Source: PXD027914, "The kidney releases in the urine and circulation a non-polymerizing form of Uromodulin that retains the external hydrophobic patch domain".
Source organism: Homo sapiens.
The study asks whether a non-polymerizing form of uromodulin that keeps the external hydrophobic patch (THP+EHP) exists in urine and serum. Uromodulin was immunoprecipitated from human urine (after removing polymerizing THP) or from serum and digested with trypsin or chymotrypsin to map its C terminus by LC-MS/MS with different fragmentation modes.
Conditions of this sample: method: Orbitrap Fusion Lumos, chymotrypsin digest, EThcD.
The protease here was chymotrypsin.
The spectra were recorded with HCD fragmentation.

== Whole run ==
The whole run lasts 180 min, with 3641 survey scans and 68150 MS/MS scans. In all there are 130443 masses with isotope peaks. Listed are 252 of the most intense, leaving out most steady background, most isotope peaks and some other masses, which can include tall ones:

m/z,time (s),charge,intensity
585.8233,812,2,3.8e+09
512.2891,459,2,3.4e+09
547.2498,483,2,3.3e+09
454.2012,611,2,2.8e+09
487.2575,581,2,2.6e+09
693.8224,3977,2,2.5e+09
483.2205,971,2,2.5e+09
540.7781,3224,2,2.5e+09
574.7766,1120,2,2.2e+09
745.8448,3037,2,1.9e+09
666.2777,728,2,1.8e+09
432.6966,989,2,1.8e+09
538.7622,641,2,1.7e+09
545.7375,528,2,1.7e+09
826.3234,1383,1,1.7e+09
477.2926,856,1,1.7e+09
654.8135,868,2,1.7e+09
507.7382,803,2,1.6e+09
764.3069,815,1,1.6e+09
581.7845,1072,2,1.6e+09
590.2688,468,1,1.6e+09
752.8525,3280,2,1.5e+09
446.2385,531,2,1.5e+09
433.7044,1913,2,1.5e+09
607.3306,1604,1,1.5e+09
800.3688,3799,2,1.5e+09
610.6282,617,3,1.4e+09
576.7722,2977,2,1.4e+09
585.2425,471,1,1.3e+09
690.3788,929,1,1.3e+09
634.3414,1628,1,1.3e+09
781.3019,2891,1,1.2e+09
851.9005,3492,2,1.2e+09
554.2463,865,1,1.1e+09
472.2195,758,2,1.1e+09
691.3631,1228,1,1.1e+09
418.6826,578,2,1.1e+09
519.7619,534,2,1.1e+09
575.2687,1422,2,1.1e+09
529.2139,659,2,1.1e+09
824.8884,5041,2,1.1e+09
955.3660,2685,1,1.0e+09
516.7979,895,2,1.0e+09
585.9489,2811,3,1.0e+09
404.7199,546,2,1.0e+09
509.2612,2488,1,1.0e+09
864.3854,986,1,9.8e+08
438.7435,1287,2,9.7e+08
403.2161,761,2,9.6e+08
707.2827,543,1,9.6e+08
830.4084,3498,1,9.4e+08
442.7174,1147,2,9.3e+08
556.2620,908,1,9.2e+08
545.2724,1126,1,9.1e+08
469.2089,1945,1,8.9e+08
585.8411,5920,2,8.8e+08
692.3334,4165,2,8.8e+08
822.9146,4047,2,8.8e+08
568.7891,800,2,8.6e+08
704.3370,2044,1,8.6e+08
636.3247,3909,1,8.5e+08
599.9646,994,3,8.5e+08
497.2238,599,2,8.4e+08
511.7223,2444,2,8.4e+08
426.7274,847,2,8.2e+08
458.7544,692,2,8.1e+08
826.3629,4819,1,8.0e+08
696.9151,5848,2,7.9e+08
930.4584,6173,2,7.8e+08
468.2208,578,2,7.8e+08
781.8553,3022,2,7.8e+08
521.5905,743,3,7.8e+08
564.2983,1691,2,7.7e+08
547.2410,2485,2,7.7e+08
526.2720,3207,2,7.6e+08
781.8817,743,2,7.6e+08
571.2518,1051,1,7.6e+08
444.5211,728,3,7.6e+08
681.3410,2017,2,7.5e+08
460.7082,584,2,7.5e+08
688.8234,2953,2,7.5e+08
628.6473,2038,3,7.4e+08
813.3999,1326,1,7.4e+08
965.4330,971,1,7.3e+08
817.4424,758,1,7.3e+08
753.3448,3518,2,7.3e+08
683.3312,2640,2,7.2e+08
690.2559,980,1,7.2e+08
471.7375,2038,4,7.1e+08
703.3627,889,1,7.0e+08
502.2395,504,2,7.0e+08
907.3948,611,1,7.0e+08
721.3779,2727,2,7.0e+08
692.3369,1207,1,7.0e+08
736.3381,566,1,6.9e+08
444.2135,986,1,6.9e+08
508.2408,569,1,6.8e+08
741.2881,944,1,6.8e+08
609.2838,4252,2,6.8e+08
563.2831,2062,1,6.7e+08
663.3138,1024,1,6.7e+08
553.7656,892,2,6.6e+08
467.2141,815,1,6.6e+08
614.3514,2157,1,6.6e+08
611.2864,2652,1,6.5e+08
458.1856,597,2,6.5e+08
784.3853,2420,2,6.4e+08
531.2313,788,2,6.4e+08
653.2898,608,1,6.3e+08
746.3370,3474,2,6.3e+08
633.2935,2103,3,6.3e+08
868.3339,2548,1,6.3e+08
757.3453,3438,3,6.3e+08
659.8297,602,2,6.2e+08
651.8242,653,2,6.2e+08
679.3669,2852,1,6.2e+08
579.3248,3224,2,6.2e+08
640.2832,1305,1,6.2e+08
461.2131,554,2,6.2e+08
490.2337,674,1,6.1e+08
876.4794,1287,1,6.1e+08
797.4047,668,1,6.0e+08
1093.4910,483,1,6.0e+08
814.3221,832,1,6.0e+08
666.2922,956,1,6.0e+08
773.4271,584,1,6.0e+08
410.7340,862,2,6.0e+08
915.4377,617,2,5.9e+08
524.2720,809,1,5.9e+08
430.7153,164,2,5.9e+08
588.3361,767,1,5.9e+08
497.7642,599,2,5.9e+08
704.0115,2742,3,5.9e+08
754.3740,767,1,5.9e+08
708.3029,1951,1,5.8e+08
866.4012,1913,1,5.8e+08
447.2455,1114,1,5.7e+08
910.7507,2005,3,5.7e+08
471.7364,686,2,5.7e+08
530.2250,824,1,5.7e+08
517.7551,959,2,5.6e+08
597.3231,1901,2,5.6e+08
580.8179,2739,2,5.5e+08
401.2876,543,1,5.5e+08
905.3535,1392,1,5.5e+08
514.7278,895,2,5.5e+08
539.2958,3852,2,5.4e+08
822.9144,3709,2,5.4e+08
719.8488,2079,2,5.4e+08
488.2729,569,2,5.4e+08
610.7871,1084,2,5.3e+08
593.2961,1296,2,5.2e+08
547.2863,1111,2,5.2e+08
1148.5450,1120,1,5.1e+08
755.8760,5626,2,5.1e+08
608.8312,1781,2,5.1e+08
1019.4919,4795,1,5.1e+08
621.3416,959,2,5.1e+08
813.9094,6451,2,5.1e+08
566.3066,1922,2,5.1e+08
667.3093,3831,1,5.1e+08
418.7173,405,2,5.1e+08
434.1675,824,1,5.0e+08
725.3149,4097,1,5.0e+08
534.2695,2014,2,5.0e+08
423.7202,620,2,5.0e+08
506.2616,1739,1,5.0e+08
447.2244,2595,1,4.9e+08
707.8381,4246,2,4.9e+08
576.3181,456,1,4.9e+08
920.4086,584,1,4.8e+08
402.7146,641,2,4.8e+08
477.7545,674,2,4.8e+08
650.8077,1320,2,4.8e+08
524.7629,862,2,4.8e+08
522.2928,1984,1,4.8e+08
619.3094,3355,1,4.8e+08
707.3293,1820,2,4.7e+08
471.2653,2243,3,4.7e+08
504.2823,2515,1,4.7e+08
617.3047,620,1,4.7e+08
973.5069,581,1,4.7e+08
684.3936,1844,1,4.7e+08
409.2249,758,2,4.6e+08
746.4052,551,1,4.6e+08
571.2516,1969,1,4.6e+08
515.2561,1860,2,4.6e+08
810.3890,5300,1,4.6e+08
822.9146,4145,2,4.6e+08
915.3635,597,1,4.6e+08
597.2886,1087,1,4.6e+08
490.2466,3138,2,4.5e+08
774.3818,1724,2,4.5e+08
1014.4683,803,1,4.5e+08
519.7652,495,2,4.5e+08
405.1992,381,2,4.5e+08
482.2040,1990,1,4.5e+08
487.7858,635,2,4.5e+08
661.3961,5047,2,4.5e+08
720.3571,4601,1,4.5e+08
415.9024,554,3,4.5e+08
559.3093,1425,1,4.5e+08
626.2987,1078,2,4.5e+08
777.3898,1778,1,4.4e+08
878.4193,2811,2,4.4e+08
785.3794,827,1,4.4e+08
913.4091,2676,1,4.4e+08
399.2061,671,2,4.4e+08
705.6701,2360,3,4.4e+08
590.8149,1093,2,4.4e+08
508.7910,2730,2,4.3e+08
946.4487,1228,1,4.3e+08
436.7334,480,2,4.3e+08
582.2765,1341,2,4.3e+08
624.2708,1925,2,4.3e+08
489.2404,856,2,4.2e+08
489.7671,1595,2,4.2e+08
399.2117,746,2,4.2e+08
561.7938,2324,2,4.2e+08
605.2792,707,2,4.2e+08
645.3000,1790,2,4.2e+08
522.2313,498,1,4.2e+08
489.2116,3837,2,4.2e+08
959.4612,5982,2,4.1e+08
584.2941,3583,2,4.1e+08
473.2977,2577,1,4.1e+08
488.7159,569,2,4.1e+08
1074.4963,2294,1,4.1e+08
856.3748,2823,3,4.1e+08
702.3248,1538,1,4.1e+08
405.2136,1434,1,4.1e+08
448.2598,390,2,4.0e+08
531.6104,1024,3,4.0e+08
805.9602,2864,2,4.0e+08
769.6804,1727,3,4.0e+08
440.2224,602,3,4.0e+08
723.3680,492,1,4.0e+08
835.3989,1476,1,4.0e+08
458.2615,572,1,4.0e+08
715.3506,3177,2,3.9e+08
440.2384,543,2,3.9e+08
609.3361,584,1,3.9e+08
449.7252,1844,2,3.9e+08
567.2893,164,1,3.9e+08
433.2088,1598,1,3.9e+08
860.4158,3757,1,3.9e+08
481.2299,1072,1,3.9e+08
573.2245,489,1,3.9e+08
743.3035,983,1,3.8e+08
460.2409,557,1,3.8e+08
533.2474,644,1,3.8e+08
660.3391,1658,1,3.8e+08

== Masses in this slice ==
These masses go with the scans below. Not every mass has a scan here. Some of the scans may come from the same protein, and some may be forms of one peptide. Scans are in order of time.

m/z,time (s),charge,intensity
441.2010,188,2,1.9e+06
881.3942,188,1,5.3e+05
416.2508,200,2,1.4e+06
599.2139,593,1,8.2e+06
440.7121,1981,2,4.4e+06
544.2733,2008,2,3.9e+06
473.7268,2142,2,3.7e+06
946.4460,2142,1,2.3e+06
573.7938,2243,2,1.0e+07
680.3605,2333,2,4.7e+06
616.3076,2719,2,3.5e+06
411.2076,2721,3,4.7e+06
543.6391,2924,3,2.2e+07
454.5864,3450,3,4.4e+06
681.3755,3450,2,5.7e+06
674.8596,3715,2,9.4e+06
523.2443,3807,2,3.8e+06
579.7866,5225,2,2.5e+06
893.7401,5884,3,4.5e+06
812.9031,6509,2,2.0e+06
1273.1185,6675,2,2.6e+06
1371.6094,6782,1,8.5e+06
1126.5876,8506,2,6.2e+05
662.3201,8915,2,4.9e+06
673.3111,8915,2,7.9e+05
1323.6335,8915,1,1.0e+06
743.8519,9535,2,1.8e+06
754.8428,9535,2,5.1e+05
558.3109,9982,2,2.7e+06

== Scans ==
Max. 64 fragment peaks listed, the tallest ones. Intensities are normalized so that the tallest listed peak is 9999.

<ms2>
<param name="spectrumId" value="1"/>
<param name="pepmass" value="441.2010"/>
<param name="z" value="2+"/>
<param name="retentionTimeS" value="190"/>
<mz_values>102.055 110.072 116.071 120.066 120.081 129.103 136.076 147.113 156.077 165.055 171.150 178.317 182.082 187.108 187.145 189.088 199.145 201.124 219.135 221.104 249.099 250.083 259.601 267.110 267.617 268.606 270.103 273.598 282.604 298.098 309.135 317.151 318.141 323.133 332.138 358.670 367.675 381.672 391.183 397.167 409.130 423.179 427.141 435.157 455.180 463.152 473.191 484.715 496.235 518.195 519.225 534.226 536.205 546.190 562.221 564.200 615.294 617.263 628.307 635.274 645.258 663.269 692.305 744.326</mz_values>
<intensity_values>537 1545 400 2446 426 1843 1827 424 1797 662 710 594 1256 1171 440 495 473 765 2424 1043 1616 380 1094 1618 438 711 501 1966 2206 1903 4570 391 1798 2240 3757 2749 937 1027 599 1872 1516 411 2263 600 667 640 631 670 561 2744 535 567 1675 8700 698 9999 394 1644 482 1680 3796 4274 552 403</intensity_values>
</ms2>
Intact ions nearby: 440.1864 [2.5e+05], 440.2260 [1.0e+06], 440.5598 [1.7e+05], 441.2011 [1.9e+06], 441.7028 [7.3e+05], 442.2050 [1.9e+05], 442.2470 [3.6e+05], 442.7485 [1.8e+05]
Matched peaks:
ion	m/z
y1	120.066
y2	219.135
y5	615.294
b2	267.110
b3	427.141
b4	564.200
b4^2	282.604
b5	663.269
b5^2	332.138
b6^2	381.672
y2-H2O	201.124
y6-H2O^2	367.675
b2-H2O	249.099
b3-H2O	409.130
b4-H2O	546.190
b4-H2O^2	273.598
b5-H2O	645.258
b5-H2O^2	323.133
b6-H2O	744.326
a1	102.055
a4	536.205
a5	635.274
internal VV-CO	171.150
internal VV	199.145
internal HC(cam)-CO	270.103
internal HC(cam)	298.098
internal C(cam)HV	397.167
internal HC(cam)H	435.157
internal C(cam)HVV	496.235
internal HC(cam)HV	534.226
immonium H	110.072
Possible sequences: {"EHC(cam)HVVT": "99%"}
Source protein: Serine hydroxymethyltransferase, cytosolic (SHMT1, P34896)

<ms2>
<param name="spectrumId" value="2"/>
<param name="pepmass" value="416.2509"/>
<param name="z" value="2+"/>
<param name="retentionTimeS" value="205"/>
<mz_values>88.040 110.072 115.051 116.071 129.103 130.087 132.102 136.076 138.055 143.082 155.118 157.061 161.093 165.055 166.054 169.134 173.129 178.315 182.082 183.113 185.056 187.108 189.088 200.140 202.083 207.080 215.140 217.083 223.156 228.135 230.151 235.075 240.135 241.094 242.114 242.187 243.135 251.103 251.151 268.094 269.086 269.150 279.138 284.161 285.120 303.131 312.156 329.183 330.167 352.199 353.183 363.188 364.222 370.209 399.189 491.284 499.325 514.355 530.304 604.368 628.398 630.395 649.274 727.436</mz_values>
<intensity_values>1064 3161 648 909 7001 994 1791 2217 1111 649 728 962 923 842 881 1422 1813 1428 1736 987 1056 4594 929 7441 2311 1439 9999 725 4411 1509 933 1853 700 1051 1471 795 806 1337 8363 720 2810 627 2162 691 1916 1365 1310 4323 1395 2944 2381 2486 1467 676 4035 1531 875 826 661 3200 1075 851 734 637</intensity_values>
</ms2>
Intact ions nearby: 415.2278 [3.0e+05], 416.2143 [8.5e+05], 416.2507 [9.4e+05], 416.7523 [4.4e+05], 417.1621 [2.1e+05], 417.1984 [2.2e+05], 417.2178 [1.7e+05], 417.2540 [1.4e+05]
Matched peaks: no ion series assigned
Possible sequences: no reliable match

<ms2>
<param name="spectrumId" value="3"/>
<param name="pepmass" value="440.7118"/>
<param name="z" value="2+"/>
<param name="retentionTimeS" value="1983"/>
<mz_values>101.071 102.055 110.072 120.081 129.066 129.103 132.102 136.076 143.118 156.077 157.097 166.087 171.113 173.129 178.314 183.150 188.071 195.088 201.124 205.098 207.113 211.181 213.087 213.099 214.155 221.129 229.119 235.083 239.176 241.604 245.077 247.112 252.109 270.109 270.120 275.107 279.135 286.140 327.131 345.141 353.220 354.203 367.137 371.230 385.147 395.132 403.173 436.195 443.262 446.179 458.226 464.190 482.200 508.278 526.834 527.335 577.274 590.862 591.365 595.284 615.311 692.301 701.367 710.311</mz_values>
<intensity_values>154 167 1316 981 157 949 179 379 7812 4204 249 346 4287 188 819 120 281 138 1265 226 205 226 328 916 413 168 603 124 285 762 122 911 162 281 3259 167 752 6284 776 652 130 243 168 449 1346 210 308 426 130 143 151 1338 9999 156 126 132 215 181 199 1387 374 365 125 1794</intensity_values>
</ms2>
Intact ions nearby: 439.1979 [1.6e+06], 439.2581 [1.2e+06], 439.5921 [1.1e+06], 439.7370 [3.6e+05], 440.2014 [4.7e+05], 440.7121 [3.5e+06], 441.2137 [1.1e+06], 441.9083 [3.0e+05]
Matched peaks:
ion	m/z
y1	156.077
y2	213.099
y3	270.120
y4	385.147
y5	482.200
y5^2	241.604
y6	595.284
y7	710.311
b2	171.113
b3	286.140
y2-H2O	195.088
y3-H2O	252.109
y4-H2O	367.137
y5-H2O	464.190
y6-H2O	577.274
y7-H2O	692.301
a2	143.118
internal LD-CO	201.124
internal PD	213.087
internal LD	229.119
internal PDG	270.109
internal PDGG	327.131
immonium H	110.072
Possible sequences: {"GLDLPDGGH": "99%"}
Source protein: Serine hydroxymethyltransferase, cytosolic (SHMT1, P34896) (or a close relative)

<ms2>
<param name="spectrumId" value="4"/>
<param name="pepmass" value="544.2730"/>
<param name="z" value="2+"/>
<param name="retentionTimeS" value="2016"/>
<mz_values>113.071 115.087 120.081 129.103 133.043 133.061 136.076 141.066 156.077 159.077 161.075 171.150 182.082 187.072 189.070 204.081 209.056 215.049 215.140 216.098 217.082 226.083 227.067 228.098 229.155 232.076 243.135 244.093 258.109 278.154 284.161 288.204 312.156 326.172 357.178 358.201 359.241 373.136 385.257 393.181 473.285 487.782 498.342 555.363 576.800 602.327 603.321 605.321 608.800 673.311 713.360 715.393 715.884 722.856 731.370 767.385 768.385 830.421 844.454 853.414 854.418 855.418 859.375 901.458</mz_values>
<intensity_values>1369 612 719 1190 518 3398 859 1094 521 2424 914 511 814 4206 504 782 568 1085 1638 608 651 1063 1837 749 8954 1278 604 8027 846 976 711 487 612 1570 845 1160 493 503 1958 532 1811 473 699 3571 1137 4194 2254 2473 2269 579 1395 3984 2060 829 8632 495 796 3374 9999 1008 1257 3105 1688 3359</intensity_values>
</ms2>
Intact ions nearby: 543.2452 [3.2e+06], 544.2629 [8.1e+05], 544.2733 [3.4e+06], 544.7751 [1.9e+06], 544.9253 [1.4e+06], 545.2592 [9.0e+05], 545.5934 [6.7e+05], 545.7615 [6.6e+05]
Matched peaks:
ion	m/z
y2	288.204
y3	359.241
y4	473.285
y5	602.327
y6	731.370
y7	844.454
b2	244.093
b3	357.178
y6-H2O	713.360
b2-H2O	226.083
b2-NH3	227.067
a2	216.098
internal EEN	373.136
Possible sequences: {"DQLEENARL": "99%"}
Source protein: Serine hydroxymethyltransferase, cytosolic (SHMT1, P34896)

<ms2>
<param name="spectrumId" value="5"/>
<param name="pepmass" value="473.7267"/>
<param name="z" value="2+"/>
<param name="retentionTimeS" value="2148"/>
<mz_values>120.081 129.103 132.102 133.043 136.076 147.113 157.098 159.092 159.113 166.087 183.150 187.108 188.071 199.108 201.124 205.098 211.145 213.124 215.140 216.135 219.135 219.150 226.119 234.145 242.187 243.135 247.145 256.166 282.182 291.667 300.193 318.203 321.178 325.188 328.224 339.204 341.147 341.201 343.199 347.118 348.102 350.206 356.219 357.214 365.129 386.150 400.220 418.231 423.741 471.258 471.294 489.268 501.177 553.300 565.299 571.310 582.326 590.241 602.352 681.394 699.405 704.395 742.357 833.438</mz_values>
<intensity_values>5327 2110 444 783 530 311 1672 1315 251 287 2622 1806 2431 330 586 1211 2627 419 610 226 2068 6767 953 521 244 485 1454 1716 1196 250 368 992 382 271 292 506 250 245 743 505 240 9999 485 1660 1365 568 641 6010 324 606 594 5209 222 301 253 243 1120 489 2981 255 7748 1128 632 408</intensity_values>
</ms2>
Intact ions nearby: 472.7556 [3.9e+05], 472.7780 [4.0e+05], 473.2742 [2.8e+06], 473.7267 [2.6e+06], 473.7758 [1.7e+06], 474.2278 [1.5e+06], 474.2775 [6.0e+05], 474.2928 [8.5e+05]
Matched peaks:
ion	m/z
y1	205.098
y2	365.129
y4	590.241
b2	242.187
b3	357.214
b5	582.326
b5^2	291.667
b6	742.357
y2-H2O	347.118
b3-H2O	339.204
b5-NH3	565.299
immonium C(cam)	133.043
immonium W	159.092
Possible sequences: {"KLDPQC(cam)W": "90%"}
Source protein: Serine hydroxymethyltransferase, cytosolic (SHMT1, P34896)

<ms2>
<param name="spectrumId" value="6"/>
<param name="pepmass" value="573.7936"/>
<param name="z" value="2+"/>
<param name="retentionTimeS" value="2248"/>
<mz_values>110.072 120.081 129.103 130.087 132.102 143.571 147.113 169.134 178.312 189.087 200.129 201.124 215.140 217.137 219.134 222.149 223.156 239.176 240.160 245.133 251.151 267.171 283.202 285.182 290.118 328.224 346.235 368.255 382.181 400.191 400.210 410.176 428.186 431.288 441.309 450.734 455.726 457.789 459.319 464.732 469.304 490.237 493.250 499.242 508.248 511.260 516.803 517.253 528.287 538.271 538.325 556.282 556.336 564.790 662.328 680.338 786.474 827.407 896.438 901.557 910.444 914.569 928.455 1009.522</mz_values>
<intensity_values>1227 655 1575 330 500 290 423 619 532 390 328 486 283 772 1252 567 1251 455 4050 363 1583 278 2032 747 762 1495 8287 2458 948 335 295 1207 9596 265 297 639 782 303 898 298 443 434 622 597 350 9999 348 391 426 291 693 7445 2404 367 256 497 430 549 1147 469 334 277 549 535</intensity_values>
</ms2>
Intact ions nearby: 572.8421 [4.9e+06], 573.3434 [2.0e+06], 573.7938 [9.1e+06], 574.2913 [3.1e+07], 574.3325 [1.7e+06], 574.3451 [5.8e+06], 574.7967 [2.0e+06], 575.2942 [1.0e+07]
Matched peaks:
ion	m/z
y1	132.102
y2	219.134
y8	896.438
y9	1009.522
b2	251.151
b6	680.338
b7	827.407
b8	928.455
b8^2	464.732
b9^2	508.248
y2-H2O	201.124
b6-H2O	662.328
b8-H2O	910.444
b8-H2O^2	455.726
b9-H2O^2	499.242
a2	223.156
prec-H2O^2	564.790
immonium H	110.072
immonium F	120.081
Possible sequences: {"HLGKEDFTSL": "99%"}
Source protein: Vitamin D-binding protein (GC, P02774)

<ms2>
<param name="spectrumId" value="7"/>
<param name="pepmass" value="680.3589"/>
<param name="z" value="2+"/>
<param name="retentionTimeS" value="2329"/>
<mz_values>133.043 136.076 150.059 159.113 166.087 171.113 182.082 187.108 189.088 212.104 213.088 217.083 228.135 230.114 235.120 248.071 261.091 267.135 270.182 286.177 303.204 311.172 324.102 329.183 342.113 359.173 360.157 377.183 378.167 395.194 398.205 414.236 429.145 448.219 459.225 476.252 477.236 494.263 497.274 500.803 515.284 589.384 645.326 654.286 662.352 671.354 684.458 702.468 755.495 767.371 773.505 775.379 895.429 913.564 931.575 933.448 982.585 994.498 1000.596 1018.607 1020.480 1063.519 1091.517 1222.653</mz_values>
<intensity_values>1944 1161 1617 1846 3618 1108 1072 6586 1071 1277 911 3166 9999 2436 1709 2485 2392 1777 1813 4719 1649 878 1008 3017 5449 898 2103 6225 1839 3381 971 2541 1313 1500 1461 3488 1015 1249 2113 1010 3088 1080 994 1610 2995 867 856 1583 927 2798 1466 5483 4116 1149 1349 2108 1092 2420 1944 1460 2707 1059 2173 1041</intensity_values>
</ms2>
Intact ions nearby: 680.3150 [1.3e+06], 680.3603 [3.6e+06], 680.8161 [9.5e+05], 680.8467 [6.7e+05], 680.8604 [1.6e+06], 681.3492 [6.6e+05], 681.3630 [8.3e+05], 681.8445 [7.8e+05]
Matched peaks:
ion	m/z
y1	182.082
y2	342.113
y3	429.145
y11	1222.653
b2	235.120
b5	589.384
b6	702.468
b7	773.505
b9	931.575
b10	1018.607
y2-H2O	324.102
b6-H2O	684.458
b7-H2O	755.495
b9-H2O	913.564
b10-H2O	1000.596
b10-H2O^2	500.803
prec-H2O^2	671.354
immonium C(cam)	133.043
immonium Y	136.076
Possible sequences: {"HPKLIIAGTSC(cam)Y": "99%"}
Source protein: Serine hydroxymethyltransferase, cytosolic (SHMT1, P34896)

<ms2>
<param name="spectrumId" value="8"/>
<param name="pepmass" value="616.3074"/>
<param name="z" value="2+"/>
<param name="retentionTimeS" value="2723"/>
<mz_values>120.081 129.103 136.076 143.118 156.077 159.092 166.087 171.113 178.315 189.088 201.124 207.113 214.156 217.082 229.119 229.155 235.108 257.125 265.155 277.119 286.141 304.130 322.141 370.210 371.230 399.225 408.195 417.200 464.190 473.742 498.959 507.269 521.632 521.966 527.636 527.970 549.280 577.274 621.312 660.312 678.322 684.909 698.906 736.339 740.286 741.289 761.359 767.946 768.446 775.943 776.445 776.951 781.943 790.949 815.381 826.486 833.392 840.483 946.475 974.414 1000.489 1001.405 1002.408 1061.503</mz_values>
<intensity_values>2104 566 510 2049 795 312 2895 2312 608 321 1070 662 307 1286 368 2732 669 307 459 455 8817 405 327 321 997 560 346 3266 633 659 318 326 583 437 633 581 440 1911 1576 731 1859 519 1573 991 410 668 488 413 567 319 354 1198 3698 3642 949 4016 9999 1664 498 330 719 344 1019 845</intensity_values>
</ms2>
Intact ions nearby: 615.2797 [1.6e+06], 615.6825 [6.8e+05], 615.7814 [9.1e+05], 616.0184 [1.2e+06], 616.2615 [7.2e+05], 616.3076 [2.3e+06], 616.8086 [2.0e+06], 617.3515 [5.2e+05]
Relative to scan 3, this peptide measures about 351.19 Da heavier. The peaks in common include that scan's b2, b3 and y1. Moved by the same mass, divided by the ion's charge: scan 3's y3 to 621.312 (y6 here), y4 to 736.339 (y7 here), y5 to 833.392 (y8 here), y5^2 to 417.200 (y8^2 here), y6 to 946.475 (y9 here).
Matched peaks:
ion	m/z
y1	156.077
y2	257.125
y3	370.210
y4	507.269
y6	621.312
y7	736.339
y8	833.392
y8^2	417.200
y9	946.475
y9^2	473.742
y10	1061.503
b2	171.113
b3	286.141
b4	399.225
y8-H2O	815.381
y8-H2O^2	408.195
a2	143.118
a4	371.230
internal LD-CO	201.124
internal LD	229.119
internal PDGGH	464.190
internal PDGGHL	577.274
Possible sequences: {"GLDLPDGGHLTH": "99%"}
Source protein: Serine hydroxymethyltransferase, cytosolic (SHMT1, P34896) (or a close relative)

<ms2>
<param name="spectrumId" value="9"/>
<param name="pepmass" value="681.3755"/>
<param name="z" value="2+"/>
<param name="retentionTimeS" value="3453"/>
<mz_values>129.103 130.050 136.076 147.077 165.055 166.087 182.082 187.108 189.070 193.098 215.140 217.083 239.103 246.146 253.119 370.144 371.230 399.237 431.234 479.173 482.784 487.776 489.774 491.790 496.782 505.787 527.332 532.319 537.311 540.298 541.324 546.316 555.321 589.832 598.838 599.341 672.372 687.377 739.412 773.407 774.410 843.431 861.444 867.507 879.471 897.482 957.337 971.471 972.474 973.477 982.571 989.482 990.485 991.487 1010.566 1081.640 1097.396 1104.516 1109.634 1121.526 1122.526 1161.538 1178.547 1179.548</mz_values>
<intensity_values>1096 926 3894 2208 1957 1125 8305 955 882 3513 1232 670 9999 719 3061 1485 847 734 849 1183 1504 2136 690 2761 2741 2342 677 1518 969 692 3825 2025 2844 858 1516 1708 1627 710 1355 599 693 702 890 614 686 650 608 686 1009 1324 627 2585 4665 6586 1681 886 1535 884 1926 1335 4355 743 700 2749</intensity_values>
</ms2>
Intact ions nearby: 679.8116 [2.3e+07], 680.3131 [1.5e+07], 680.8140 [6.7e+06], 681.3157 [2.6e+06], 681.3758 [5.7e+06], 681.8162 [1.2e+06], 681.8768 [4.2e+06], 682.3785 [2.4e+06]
Matched peaks:
ion	m/z
y1	166.087
y2	253.119
b3	399.237
b4	527.332
b6	739.412
b8	897.482
b9	1010.566
b9^2	505.787
b10	1109.634
b10^2	555.321
b11^2	598.838
b8-H2O	879.471
b9-H2O^2	496.782
b10-H2O^2	546.316
b11-H2O^2	589.832
a2	215.140
a9	982.571
a10	1081.640
prec-H2O^2	672.372
internal GTLV	371.230
b11^2+i	599.341
Possible sequences: {"ELRKPDGTLVSF": "99%"}
Source protein: Out at first protein homolog (OAF, Q86UD1)

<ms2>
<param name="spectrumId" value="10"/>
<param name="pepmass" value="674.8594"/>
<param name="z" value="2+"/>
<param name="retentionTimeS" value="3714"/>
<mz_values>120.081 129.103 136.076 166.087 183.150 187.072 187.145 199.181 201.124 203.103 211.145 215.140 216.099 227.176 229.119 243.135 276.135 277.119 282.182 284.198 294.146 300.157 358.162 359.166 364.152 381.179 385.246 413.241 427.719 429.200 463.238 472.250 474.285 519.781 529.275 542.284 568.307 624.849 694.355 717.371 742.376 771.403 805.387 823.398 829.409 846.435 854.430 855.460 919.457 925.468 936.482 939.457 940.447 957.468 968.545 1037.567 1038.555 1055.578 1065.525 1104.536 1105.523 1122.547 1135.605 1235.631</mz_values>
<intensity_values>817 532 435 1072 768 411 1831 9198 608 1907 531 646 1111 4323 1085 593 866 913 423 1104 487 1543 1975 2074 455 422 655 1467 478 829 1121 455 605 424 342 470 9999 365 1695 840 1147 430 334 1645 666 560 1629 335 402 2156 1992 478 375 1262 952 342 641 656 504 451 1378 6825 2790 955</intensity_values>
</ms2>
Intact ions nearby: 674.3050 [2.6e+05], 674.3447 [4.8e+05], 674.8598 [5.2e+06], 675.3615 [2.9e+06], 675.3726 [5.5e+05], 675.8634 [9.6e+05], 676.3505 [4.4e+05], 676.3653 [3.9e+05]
Matched peaks:
ion	m/z
y1	166.087
y2	294.146
y3	381.179
y6	694.355
y7	823.398
y8	936.482
y9	1065.525
y10	1122.547
y11	1235.631
b2	227.176
b3	284.198
b4	413.241
b9	968.545
b10	1055.578
y2-H2O	276.135
y2-NH3	277.119
y3-NH3	364.152
y7-H2O	805.387
y8-NH3	919.457
y10-H2O	1104.536
y10-NH3	1105.523
b10-H2O	1037.567
b10-NH3	1038.555
b10-NH3^2	519.781
a2	199.181
a4	385.246
internal GE	187.072
internal EL-CO	215.140
internal QS	216.099
internal EL	243.135
internal LGE	300.157
internal GELE	429.200
immonium F	120.081
Possible sequences: {"ILGELEKGQSQF": "99%"}
Source protein: Out at first protein homolog (OAF, Q86UD1)

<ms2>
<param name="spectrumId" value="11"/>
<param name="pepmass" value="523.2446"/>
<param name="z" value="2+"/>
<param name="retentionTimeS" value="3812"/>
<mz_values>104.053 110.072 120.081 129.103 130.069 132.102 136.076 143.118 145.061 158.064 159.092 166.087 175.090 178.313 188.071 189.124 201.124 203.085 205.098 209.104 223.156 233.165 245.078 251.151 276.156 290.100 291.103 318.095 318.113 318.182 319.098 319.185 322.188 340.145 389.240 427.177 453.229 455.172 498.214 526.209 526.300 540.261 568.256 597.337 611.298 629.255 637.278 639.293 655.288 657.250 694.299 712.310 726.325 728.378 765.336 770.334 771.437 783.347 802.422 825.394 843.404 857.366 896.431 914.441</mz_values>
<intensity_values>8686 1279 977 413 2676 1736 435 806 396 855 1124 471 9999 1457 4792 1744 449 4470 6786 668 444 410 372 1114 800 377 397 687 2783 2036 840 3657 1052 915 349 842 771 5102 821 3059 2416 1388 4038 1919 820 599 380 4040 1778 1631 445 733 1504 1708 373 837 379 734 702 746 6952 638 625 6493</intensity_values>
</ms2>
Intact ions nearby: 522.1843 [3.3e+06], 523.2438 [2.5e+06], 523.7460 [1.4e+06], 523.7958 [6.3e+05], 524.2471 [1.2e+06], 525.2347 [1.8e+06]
Matched peaks:
ion	m/z
y1	132.102
y2	189.124
y3	276.156
y4	389.240
y5	526.300
y6	597.337
y7	728.378
y8	843.404
y9	914.441
b2	203.085
b3	318.113
b6	657.250
b7	770.334
b8	857.366
y8-H2O	825.394
y9-H2O	896.431
a2	175.090
a6	629.255
internal SG	145.061
internal IS	201.124
internal AH	209.104
internal HI-CO	223.156
internal HI	251.151
internal AHI	322.188
internal MAH	340.145
internal MAHI	453.229
internal DMAH	455.172
immonium M	104.053
immonium H	110.072
Possible sequences: {"MADMAHISGL": "99%"}
Source protein: Serine hydroxymethyltransferase, cytosolic (SHMT1, P34896)

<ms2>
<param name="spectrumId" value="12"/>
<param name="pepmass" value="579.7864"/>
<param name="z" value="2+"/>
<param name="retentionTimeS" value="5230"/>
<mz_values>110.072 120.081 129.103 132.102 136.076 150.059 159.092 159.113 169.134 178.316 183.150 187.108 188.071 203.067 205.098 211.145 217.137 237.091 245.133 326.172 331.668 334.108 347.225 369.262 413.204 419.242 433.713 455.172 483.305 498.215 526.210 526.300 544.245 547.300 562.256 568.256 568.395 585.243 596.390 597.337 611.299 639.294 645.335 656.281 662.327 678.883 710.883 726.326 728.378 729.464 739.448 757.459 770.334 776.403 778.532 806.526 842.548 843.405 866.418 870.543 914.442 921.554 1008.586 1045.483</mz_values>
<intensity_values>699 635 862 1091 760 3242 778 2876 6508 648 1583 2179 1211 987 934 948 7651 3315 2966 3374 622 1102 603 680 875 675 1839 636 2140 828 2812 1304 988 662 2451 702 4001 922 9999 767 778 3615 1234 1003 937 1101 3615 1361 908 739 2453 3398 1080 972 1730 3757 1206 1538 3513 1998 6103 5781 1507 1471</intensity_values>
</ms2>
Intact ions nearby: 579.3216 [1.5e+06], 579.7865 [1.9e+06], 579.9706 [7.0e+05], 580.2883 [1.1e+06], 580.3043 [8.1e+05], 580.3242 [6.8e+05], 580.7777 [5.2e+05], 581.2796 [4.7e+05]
Relative to scan 11, this peptide measures about 113.08 Da heavier. The peaks in common include scan 11's y1, y5, y6, y7, y8 and y9. Shifted by that mass: scan 11's b6 to 770.334 (b7 here).
Matched peaks:
ion	m/z
y1	132.102
y5	526.300
y6	597.337
y7	728.378
y8	843.405
y9	914.442
y10	1045.483
b2	245.133
b7	770.334
y8-H2O^2	413.204
a2	217.137
internal DMAH	455.172
immonium H	110.072
Possible sequences: {"LMADMAHISGL": "99%"}
Source protein: Serine hydroxymethyltransferase, cytosolic (SHMT1, P34896)

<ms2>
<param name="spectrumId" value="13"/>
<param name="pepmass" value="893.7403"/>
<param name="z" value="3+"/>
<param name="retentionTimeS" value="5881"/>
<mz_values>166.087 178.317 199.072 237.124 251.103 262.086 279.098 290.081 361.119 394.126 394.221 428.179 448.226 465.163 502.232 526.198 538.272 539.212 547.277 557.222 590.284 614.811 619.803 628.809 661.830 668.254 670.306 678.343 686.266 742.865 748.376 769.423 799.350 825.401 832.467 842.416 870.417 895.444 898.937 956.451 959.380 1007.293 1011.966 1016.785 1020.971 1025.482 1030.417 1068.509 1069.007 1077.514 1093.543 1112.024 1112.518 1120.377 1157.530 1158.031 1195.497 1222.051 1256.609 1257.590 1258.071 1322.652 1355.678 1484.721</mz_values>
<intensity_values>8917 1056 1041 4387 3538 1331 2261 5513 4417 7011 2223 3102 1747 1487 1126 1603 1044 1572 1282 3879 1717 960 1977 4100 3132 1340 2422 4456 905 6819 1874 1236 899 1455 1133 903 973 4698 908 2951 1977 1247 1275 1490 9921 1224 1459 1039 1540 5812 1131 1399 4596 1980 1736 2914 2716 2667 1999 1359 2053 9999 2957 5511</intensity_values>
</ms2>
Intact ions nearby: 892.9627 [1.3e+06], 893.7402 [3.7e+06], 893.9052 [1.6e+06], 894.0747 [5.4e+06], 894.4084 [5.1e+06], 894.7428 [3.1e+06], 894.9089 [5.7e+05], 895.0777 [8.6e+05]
Matched peaks:
ion	m/z
y1	166.087
y2	237.124
y4	526.198
y10	1195.497
b3	394.221
b6	748.376
b7	895.444
b7^2	448.226
b9	1093.543
b9^2	547.277
b10	1256.609
b10^2	628.809
b11	1355.678
b11^2	678.343
b12	1484.721
b12^2	742.865
b15^2	898.937
b16^2	956.451
b17^2	1020.971
b18^2	1077.514
b19^2	1157.530
b20^2	1222.051
b9-H2O^2	538.272
b10-H2O^2	619.803
b17-H2O^2	1011.966
b18-H2O^2	1068.509
b18-NH3^2	1069.007
internal C(cam)E-CO	262.086
internal C(cam)E	290.081
internal C(cam)EA	361.119
internal PTND	428.179
internal PQEF	502.232
internal PTNDE	557.222
internal PTYVE	590.284
internal PTNDEI	670.306
b19^2+i	1158.031
Possible sequences: {"KHQPQEFPTYVEPTNDEIC(cam)EAF": "99%"}
Source protein: Vitamin D-binding protein (GC, P02774)
Probable co-eluting peptide: DYDAPLSEAGDLTEKY, 2+, precursor 893.91. Ions: b2 279.098, b3 394.126, b4 465.163, y7 825.401, y9 1025.482, y10 1112.518, y12 1322.652

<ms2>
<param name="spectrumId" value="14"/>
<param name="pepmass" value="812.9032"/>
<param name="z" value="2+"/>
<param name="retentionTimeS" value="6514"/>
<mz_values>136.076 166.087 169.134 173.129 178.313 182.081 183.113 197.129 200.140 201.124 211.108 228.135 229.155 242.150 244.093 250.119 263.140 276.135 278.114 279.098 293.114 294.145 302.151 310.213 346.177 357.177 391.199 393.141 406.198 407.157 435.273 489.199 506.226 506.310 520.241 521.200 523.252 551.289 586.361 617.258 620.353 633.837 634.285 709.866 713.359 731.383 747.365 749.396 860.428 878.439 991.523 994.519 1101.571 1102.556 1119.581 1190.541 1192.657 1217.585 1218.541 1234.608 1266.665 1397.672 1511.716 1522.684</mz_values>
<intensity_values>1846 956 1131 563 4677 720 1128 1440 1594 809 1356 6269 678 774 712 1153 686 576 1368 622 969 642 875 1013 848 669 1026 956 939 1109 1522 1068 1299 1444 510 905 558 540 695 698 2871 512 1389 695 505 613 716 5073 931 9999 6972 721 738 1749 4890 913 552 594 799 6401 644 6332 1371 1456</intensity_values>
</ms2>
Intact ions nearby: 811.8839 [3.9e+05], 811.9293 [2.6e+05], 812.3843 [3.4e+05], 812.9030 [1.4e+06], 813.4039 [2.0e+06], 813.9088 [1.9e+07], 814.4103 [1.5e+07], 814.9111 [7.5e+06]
Matched peaks:
ion	m/z
y1	166.087
y3	435.273
y4	506.310
y5	620.353
y6	749.396
y7	878.439
y8	991.523
y9	1119.581
y10	1234.608
y11	1397.672
y12	1511.716
b2	228.135
b3	391.199
b4	506.226
b5	634.285
b6	747.365
b10	1190.541
y6-H2O	731.383
y7-H2O	860.428
y9-H2O	1101.571
y9-NH3	1102.556
y9-H2O^2	551.289
y10-NH3	1217.585
b2-NH3	211.108
b4-NH3	489.199
b5-NH3	617.258
a2	200.140
internal QL	242.150
internal DQ	244.093
internal NY-CO	250.119
internal NY	278.114
internal YD	279.098
internal DQL	357.177
internal NYD	393.141
internal YDQ	407.157
internal YDQL	520.241
internal NYDQ	521.200
immonium Y	136.076
Possible sequences: {"INYDQLEENARLF": "99%"}
Source protein: Serine hydroxymethyltransferase, cytosolic (SHMT1, P34896)

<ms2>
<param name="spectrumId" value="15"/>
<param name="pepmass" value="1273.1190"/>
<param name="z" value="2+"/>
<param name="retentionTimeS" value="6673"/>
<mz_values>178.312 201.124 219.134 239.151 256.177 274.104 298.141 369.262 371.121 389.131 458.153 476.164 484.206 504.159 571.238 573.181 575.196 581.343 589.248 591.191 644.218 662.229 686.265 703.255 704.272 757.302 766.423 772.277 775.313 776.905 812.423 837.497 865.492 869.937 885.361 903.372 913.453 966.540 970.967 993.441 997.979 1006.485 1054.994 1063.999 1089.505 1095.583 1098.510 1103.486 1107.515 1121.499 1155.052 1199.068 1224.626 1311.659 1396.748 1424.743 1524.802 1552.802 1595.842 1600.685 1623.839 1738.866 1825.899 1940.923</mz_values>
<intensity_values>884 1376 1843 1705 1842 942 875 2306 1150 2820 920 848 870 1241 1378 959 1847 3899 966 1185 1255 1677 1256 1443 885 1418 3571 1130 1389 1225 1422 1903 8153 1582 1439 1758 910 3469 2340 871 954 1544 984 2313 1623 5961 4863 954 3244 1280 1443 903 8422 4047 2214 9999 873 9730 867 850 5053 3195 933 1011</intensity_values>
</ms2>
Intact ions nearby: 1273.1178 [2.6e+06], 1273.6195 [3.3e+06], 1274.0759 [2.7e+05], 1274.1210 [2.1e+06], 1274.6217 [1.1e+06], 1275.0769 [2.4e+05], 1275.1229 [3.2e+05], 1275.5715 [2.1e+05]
Matched peaks:
ion	m/z
y2	219.134
y10	993.441
y11	1121.499
b2	256.177
b3	369.262
b5	581.343
b7	766.423
b8	865.492
b9	966.540
b10	1095.583
b11	1224.626
b12	1311.659
b13	1424.743
b14	1552.802
b14^2	776.905
b15	1623.839
b15^2	812.423
b16	1738.866
b16^2	869.937
b17	1825.899
b17^2	913.453
b18	1940.923
b18^2	970.967
b19^2	1006.485
b20^2	1063.999
b21^2	1107.515
y2-H2O	201.124
y11-H2O	1103.486
b2-NH3	239.151
b19-NH3^2	997.979
b20-H2O^2	1054.994
b21-H2O^2	1098.510
b22-H2O^2	1155.052
b23-NH3^2	1199.068
a8	837.497
a13	1396.748
a14	1524.802
a15	1595.842
internal ADS	274.104
internal ADSD	389.131
Possible sequences: {"VRLPDGQVTEESLQADSDADSISL": "99%"}
Source protein: Out at first protein homolog (OAF, Q86UD1)

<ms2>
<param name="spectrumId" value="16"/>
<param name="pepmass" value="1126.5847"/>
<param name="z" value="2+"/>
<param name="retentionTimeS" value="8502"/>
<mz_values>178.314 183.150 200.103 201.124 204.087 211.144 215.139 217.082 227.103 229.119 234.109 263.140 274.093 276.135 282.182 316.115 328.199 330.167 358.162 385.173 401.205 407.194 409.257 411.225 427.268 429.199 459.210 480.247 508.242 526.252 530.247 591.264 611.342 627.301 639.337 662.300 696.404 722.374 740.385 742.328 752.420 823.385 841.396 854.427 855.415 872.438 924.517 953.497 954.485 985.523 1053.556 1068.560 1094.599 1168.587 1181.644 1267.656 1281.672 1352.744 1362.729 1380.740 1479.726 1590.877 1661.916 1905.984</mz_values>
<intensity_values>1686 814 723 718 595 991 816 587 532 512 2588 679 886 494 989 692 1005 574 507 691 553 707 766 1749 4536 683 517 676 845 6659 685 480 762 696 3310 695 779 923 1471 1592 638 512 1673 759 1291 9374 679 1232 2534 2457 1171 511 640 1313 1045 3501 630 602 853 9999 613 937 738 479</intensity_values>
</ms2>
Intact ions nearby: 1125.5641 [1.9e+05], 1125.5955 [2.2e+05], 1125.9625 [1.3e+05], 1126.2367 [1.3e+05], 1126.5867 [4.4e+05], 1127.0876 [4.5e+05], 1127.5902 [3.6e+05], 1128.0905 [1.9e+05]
Matched peaks:
ion	m/z
y2	234.109
y5	591.264
y6	662.300
y8	872.438
y9	985.523
b2	200.103
b3	328.199
b4	427.268
b7	696.404
b9	924.517
b10	1053.556
b11	1168.587
b12	1267.656
b13	1380.740
b15	1590.877
b16	1661.916
b18	1905.984
b18^2	953.497
y2-NH3	217.082
y3-NH3	330.167
y8-H2O	854.427
y8-NH3	855.415
b4-H2O	409.257
b13-H2O	1362.729
a13	1352.744
internal LP-CO	183.150
internal DL-CO	201.124
internal LP	211.144
internal IT	215.139
internal DL	229.119
internal PLA	282.182
internal AED	316.115
internal DLE	358.162
internal PTAD	385.173
internal TADL	401.205
internal PLAE	411.225
internal ADLE	429.199
internal EDIT	459.210
internal PLAED	526.252
internal PTADLE	627.301
internal PLAEDI	639.337
Possible sequences: {"AQKVPTADLEDVLPLAEDITN": "99%"}
Source protein: Vitamin D-binding protein (GC, P02774)

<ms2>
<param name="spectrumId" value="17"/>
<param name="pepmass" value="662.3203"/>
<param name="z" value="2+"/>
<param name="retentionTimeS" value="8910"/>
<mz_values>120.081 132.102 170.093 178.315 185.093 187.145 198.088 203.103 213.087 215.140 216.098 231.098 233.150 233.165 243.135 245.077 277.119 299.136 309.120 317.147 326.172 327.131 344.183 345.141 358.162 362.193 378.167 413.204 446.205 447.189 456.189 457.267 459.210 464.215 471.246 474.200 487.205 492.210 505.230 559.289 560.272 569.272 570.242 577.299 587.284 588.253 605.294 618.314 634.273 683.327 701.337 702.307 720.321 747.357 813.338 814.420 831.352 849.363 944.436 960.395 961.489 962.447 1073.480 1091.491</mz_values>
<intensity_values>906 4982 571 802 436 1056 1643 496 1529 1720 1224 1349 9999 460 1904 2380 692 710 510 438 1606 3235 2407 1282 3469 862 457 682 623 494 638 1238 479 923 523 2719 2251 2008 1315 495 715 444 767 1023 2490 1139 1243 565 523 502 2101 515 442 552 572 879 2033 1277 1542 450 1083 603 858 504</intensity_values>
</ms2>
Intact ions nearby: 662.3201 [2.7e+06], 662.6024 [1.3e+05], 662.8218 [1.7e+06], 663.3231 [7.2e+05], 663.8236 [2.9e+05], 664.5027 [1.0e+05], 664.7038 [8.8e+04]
Matched peaks:
ion	m/z
y1	132.102
y2	233.150
y3	362.193
b3	216.098
b4	345.141
b5	492.210
b6	605.294
b7	720.321
b8	849.363
b9	962.447
b10	1091.491
y2-H2O	215.140
y3-H2O	344.183
y4-H2O	457.267
y6-H2O	701.337
y7-H2O	814.420
y8-H2O	961.489
b3-H2O	198.088
b4-H2O	327.131
b5-H2O	474.200
b6-H2O	587.284
b7-H2O	702.307
b8-H2O	831.352
b9-H2O	944.436
b10-H2O	1073.480
a4	317.147
a5	464.215
a6	577.299
internal TE-CO	203.103
internal TE-H2O	213.087
internal TE	231.098
internal EL	243.135
internal DE	245.077
internal EF	277.119
internal IDE	358.162
internal TEF	378.167
internal IDEL	471.246
internal DELE	487.205
internal EFID	505.230
immonium F	120.081
Possible sequences: {"GGTEFIDELETL": "99%"}
Source protein: Serine hydroxymethyltransferase, cytosolic (SHMT1, P34896)

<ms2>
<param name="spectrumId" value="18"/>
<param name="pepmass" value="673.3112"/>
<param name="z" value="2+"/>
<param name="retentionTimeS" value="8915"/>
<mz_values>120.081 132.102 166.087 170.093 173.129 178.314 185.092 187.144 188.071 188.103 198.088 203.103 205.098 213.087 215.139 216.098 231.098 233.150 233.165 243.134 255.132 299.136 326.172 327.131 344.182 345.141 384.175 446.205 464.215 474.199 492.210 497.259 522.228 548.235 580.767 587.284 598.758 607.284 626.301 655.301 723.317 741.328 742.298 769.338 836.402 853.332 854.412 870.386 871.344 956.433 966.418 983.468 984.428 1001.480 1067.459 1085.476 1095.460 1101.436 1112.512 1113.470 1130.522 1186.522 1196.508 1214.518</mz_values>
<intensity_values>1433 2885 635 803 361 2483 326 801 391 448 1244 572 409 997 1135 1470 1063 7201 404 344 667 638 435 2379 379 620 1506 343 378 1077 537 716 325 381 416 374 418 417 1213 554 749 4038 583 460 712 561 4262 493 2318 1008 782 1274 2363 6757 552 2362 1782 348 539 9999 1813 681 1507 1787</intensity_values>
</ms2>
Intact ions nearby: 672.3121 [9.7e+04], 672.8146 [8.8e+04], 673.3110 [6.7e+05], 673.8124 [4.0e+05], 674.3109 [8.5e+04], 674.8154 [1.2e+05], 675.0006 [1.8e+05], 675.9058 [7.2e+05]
Against scan 17, the neutral mass is about 21.98 Da heavier. Shared peaks include that scan's b3, b4, b5, y1 and y2. Moved by the same mass: that scan's b8 to 871.344, b9 to 984.428, b10 to 1113.470.
Matched peaks:
ion	m/z
y1	132.102
y2	233.150
y5	626.301
y6	741.328
y7	854.412
y8	1001.480
y9	1130.522
b3	216.098
b4	345.141
b5	492.210
b8	871.344
b9	984.428
b10	1113.470
b11	1214.518
y2-H2O	215.139
y3-H2O	344.182
y6-H2O	723.317
y7-H2O	836.402
y8-H2O	983.468
y9-H2O	1112.512
b3-H2O	198.088
b4-H2O	327.131
b5-H2O	474.199
b6-H2O	587.284
b8-H2O	853.332
b9-H2O	966.418
b10-H2O	1095.460
b11-H2O	1196.508
a3	188.103
a5	464.215
a9	956.433
a10	1085.476
a11	1186.522
internal TE-CO	203.103
internal TE-H2O	213.087
internal TE	231.098
internal LE	243.134
immonium F	120.081
Possible sequences: {"GGTEFIDELETL with a sodium ion in place of a proton (+21.982 Da) (unlocalised)": "90%"}
Source protein: Serine hydroxymethyltransferase, cytosolic (SHMT1, P34896)

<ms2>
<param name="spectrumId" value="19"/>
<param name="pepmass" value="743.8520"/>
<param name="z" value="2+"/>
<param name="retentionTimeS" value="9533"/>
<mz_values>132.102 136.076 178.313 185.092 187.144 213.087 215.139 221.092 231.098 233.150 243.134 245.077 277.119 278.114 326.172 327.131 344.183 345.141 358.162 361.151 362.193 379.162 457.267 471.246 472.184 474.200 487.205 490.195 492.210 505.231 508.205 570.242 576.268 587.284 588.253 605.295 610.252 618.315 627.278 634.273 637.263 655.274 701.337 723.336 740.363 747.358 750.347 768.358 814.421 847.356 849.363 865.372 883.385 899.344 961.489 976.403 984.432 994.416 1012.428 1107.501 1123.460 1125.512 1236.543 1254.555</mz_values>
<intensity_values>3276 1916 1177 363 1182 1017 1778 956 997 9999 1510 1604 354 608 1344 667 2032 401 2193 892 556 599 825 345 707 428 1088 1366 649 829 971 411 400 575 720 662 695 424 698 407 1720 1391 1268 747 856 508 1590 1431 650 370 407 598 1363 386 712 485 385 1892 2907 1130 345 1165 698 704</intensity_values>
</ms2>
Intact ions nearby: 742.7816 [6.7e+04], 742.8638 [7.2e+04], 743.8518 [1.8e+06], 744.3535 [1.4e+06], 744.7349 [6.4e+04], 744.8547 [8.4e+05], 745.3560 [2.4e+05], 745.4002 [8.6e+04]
Relative to scan 17, the neutral mass is about 163.06 Da heavier. The peaks in common include that scan's y1, y2 and y3. Shifted by that mass: scan 17's b3 to 379.162 (b4 here), b4 to 508.205 (b5 here), b5 to 655.274 (b6 here), b6 to 768.358 (b7 here), b7 to 883.385 (b8 here).
Matched peaks:
ion	m/z
y1	132.102
y2	233.150
y3	362.193
b2	221.092
b3	278.114
b4	379.162
b5	508.205
b6	655.274
b7	768.358
b8	883.385
b9	1012.428
b10	1125.512
b11	1254.555
y2-H2O	215.139
y3-H2O	344.183
y4-H2O	457.267
y6-H2O	701.337
y7-H2O	814.421
y8-H2O	961.489
b4-H2O	361.151
b5-H2O	490.195
b6-H2O	637.263
b7-H2O	750.347
b8-H2O	865.372
b9-H2O	994.416
b10-H2O	1107.501
b11-H2O	1236.543
a6	627.278
a7	740.363
a9	984.432
internal TE-H2O	213.087
internal TE	231.098
internal EL	243.134
internal DE	245.077
internal EF	277.119
internal GGTE	345.141
internal IDE	358.162
internal IDEL	471.246
internal DELE	487.205
internal EFID	505.231
immonium Y	136.076
Possible sequences: {"YGGTEFIDELETL": "98%"}
Source protein: Serine hydroxymethyltransferase, cytosolic (SHMT1, P34896)

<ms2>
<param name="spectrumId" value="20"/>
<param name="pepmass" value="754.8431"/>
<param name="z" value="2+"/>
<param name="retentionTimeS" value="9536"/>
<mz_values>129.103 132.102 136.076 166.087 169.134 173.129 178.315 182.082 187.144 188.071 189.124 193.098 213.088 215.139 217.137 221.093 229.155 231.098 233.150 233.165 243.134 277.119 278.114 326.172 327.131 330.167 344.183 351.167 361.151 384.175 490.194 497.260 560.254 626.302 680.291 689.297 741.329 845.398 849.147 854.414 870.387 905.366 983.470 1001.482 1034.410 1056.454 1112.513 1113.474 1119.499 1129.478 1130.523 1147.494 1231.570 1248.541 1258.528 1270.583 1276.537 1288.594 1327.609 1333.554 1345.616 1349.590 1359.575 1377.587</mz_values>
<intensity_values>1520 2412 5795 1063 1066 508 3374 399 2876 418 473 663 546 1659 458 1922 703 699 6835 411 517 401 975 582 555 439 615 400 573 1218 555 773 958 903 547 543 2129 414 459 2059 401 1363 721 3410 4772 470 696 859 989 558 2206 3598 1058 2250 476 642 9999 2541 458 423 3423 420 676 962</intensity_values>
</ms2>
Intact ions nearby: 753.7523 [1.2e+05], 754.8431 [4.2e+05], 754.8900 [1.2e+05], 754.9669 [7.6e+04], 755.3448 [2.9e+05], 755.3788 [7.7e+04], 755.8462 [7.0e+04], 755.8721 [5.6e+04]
Compared with scan 19, this peptide measures about 21.98 Da heavier. Recurring here: that scan's b2, b3, y1 and y2. Moved by the same mass: scan 19's b11 to 1276.537, y3 to 384.175.
Matched peaks:
ion	m/z
y1	132.102
y2	233.150
y3	384.175
y4	497.260
y5	626.302
y6	741.329
y7	854.414
y8	1001.482
y9	1130.523
y10	1231.570
y11	1288.594
y12	1345.616
b2	221.093
b3	278.114
b11	1276.537
b12	1377.587
y2-H2O	215.139
y8-H2O	983.470
y9-H2O	1112.513
y11-H2O	1270.583
y12-H2O	1327.609
b4-H2O	361.151
b5-H2O	490.194
b11-H2O	1258.528
b12-H2O	1359.575
a2	193.098
a11	1248.541
a12	1349.590
internal TE-H2O	213.088
internal TE	231.098
internal EL	243.134
internal EF	277.119
immonium Y	136.076
Possible sequences: {"YGGTEFIDELETL + a sodium ion in place of a proton (+21.982 Da) (site open)": "90%"}
Source protein: Serine hydroxymethyltransferase, cytosolic (SHMT1, P34896)

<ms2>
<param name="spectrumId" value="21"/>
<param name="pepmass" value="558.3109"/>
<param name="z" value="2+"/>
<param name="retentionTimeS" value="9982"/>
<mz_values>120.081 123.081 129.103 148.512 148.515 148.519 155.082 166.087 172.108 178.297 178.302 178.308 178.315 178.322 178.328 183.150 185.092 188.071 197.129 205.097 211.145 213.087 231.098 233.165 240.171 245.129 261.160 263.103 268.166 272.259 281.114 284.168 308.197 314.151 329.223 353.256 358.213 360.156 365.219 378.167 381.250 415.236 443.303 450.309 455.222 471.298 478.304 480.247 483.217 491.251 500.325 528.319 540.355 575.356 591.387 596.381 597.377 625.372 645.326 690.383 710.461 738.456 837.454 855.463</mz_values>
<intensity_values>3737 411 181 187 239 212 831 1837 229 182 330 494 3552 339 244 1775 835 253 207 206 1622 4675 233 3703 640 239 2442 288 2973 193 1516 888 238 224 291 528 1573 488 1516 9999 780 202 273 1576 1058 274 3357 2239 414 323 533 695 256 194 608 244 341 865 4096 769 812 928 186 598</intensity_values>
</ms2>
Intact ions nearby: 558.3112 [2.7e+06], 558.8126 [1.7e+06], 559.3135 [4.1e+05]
Matched peaks:
ion	m/z
y1	166.087
y2	281.114
y3	378.167
y4	491.251
y6	645.326
y8	855.463
b2	261.160
b3	358.213
b4	471.298
b6	625.372
b7	738.456
y2-H2O	263.103
y3-H2O	360.156
y8-H2O	837.454
a2	233.165
a4	443.303
a6	597.377
a7	710.461
internal PG	155.082
internal PL-CO	183.150
internal PD-CO	185.092
internal PL	211.145
internal PD	213.087
internal FP	245.129
internal LPG	268.166
internal PLP	308.197
internal PLPG	365.219
internal LPGL	381.250
internal PLPGL	478.304
internal PGLPD	480.247
internal PLPGLP	575.356
immonium F	120.081
Possible sequences: {"LFPLPGLPDF": "99%"}
Source protein: Serine hydroxymethyltransferase, cytosolic (SHMT1, P34896)

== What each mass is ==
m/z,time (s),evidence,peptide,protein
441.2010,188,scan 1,EHC(cam)HVVT,SHMT1
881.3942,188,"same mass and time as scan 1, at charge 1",EHC(cam)HVVT,SHMT1
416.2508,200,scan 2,unlabelled,-
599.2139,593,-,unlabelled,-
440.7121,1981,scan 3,GLDLPDGGH,SHMT1 (or a close relative)
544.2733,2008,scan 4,DQLEENARL,SHMT1
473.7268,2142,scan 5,KLDPQC(cam)W,SHMT1
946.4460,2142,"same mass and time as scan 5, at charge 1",KLDPQC(cam)W,SHMT1
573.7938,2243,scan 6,HLGKEDFTSL,GC
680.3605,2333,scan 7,HPKLIIAGTSC(cam)Y,SHMT1
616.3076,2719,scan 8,GLDLPDGGHLTH,SHMT1 (or a close relative)
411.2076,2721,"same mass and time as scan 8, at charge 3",GLDLPDGGHLTH,SHMT1 (or a close relative)
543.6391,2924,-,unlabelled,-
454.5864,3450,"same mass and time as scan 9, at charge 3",ELRKPDGTLVSF,OAF
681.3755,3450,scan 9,ELRKPDGTLVSF,OAF
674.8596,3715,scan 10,ILGELEKGQSQF,OAF
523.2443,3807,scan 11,MADMAHISGL,SHMT1
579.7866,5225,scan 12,LMADMAHISGL,SHMT1
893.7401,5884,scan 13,KHQPQEFPTYVEPTNDEIC(cam)EAF,GC
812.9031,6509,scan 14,INYDQLEENARLF,SHMT1
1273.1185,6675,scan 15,VRLPDGQVTEESLQADSDADSISL,OAF
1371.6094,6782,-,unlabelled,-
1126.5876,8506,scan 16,AQKVPTADLEDVLPLAEDITN,GC
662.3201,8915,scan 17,GGTEFIDELETL,SHMT1
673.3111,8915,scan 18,GGTEFIDELETL with a sodium ion in place of a proton (+21.982 Da) (unlocalised),SHMT1
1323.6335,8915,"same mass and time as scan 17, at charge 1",GGTEFIDELETL,SHMT1
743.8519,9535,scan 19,YGGTEFIDELETL,SHMT1
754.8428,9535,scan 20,"YGGTEFIDELETL, carrying a sodium ion in place of a proton (+21.982 Da) at an undetermined site",SHMT1
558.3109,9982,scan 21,LFPLPGLPDF,SHMT1

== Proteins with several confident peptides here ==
- Scans 1, 3, 4, 5, 7, 8, 11, 12, 14, 17, 18, 19, 20 and 21: 12 peptides of Serine hydroxymethyltransferase, cytosolic (SHMT1, P34896). These scans cover residues 83-95, 105-111, 140-151, 181-205, 225-235, 246-252 and 474-483 of its 483 residues. 2 of the peptides could also come from a close relative.
- Scans 6, 13 and 16: 3 peptides of Vitamin D-binding protein (GC, P02774). These scans cover residues 34-43, 127-148 and 240-260 of its 474 residues.
- Scans 9, 10 and 15: 3 peptides of Out at first protein homolog (OAF, Q86UD1). These scans cover residues 36-71 and 86-97 of its 273 residues.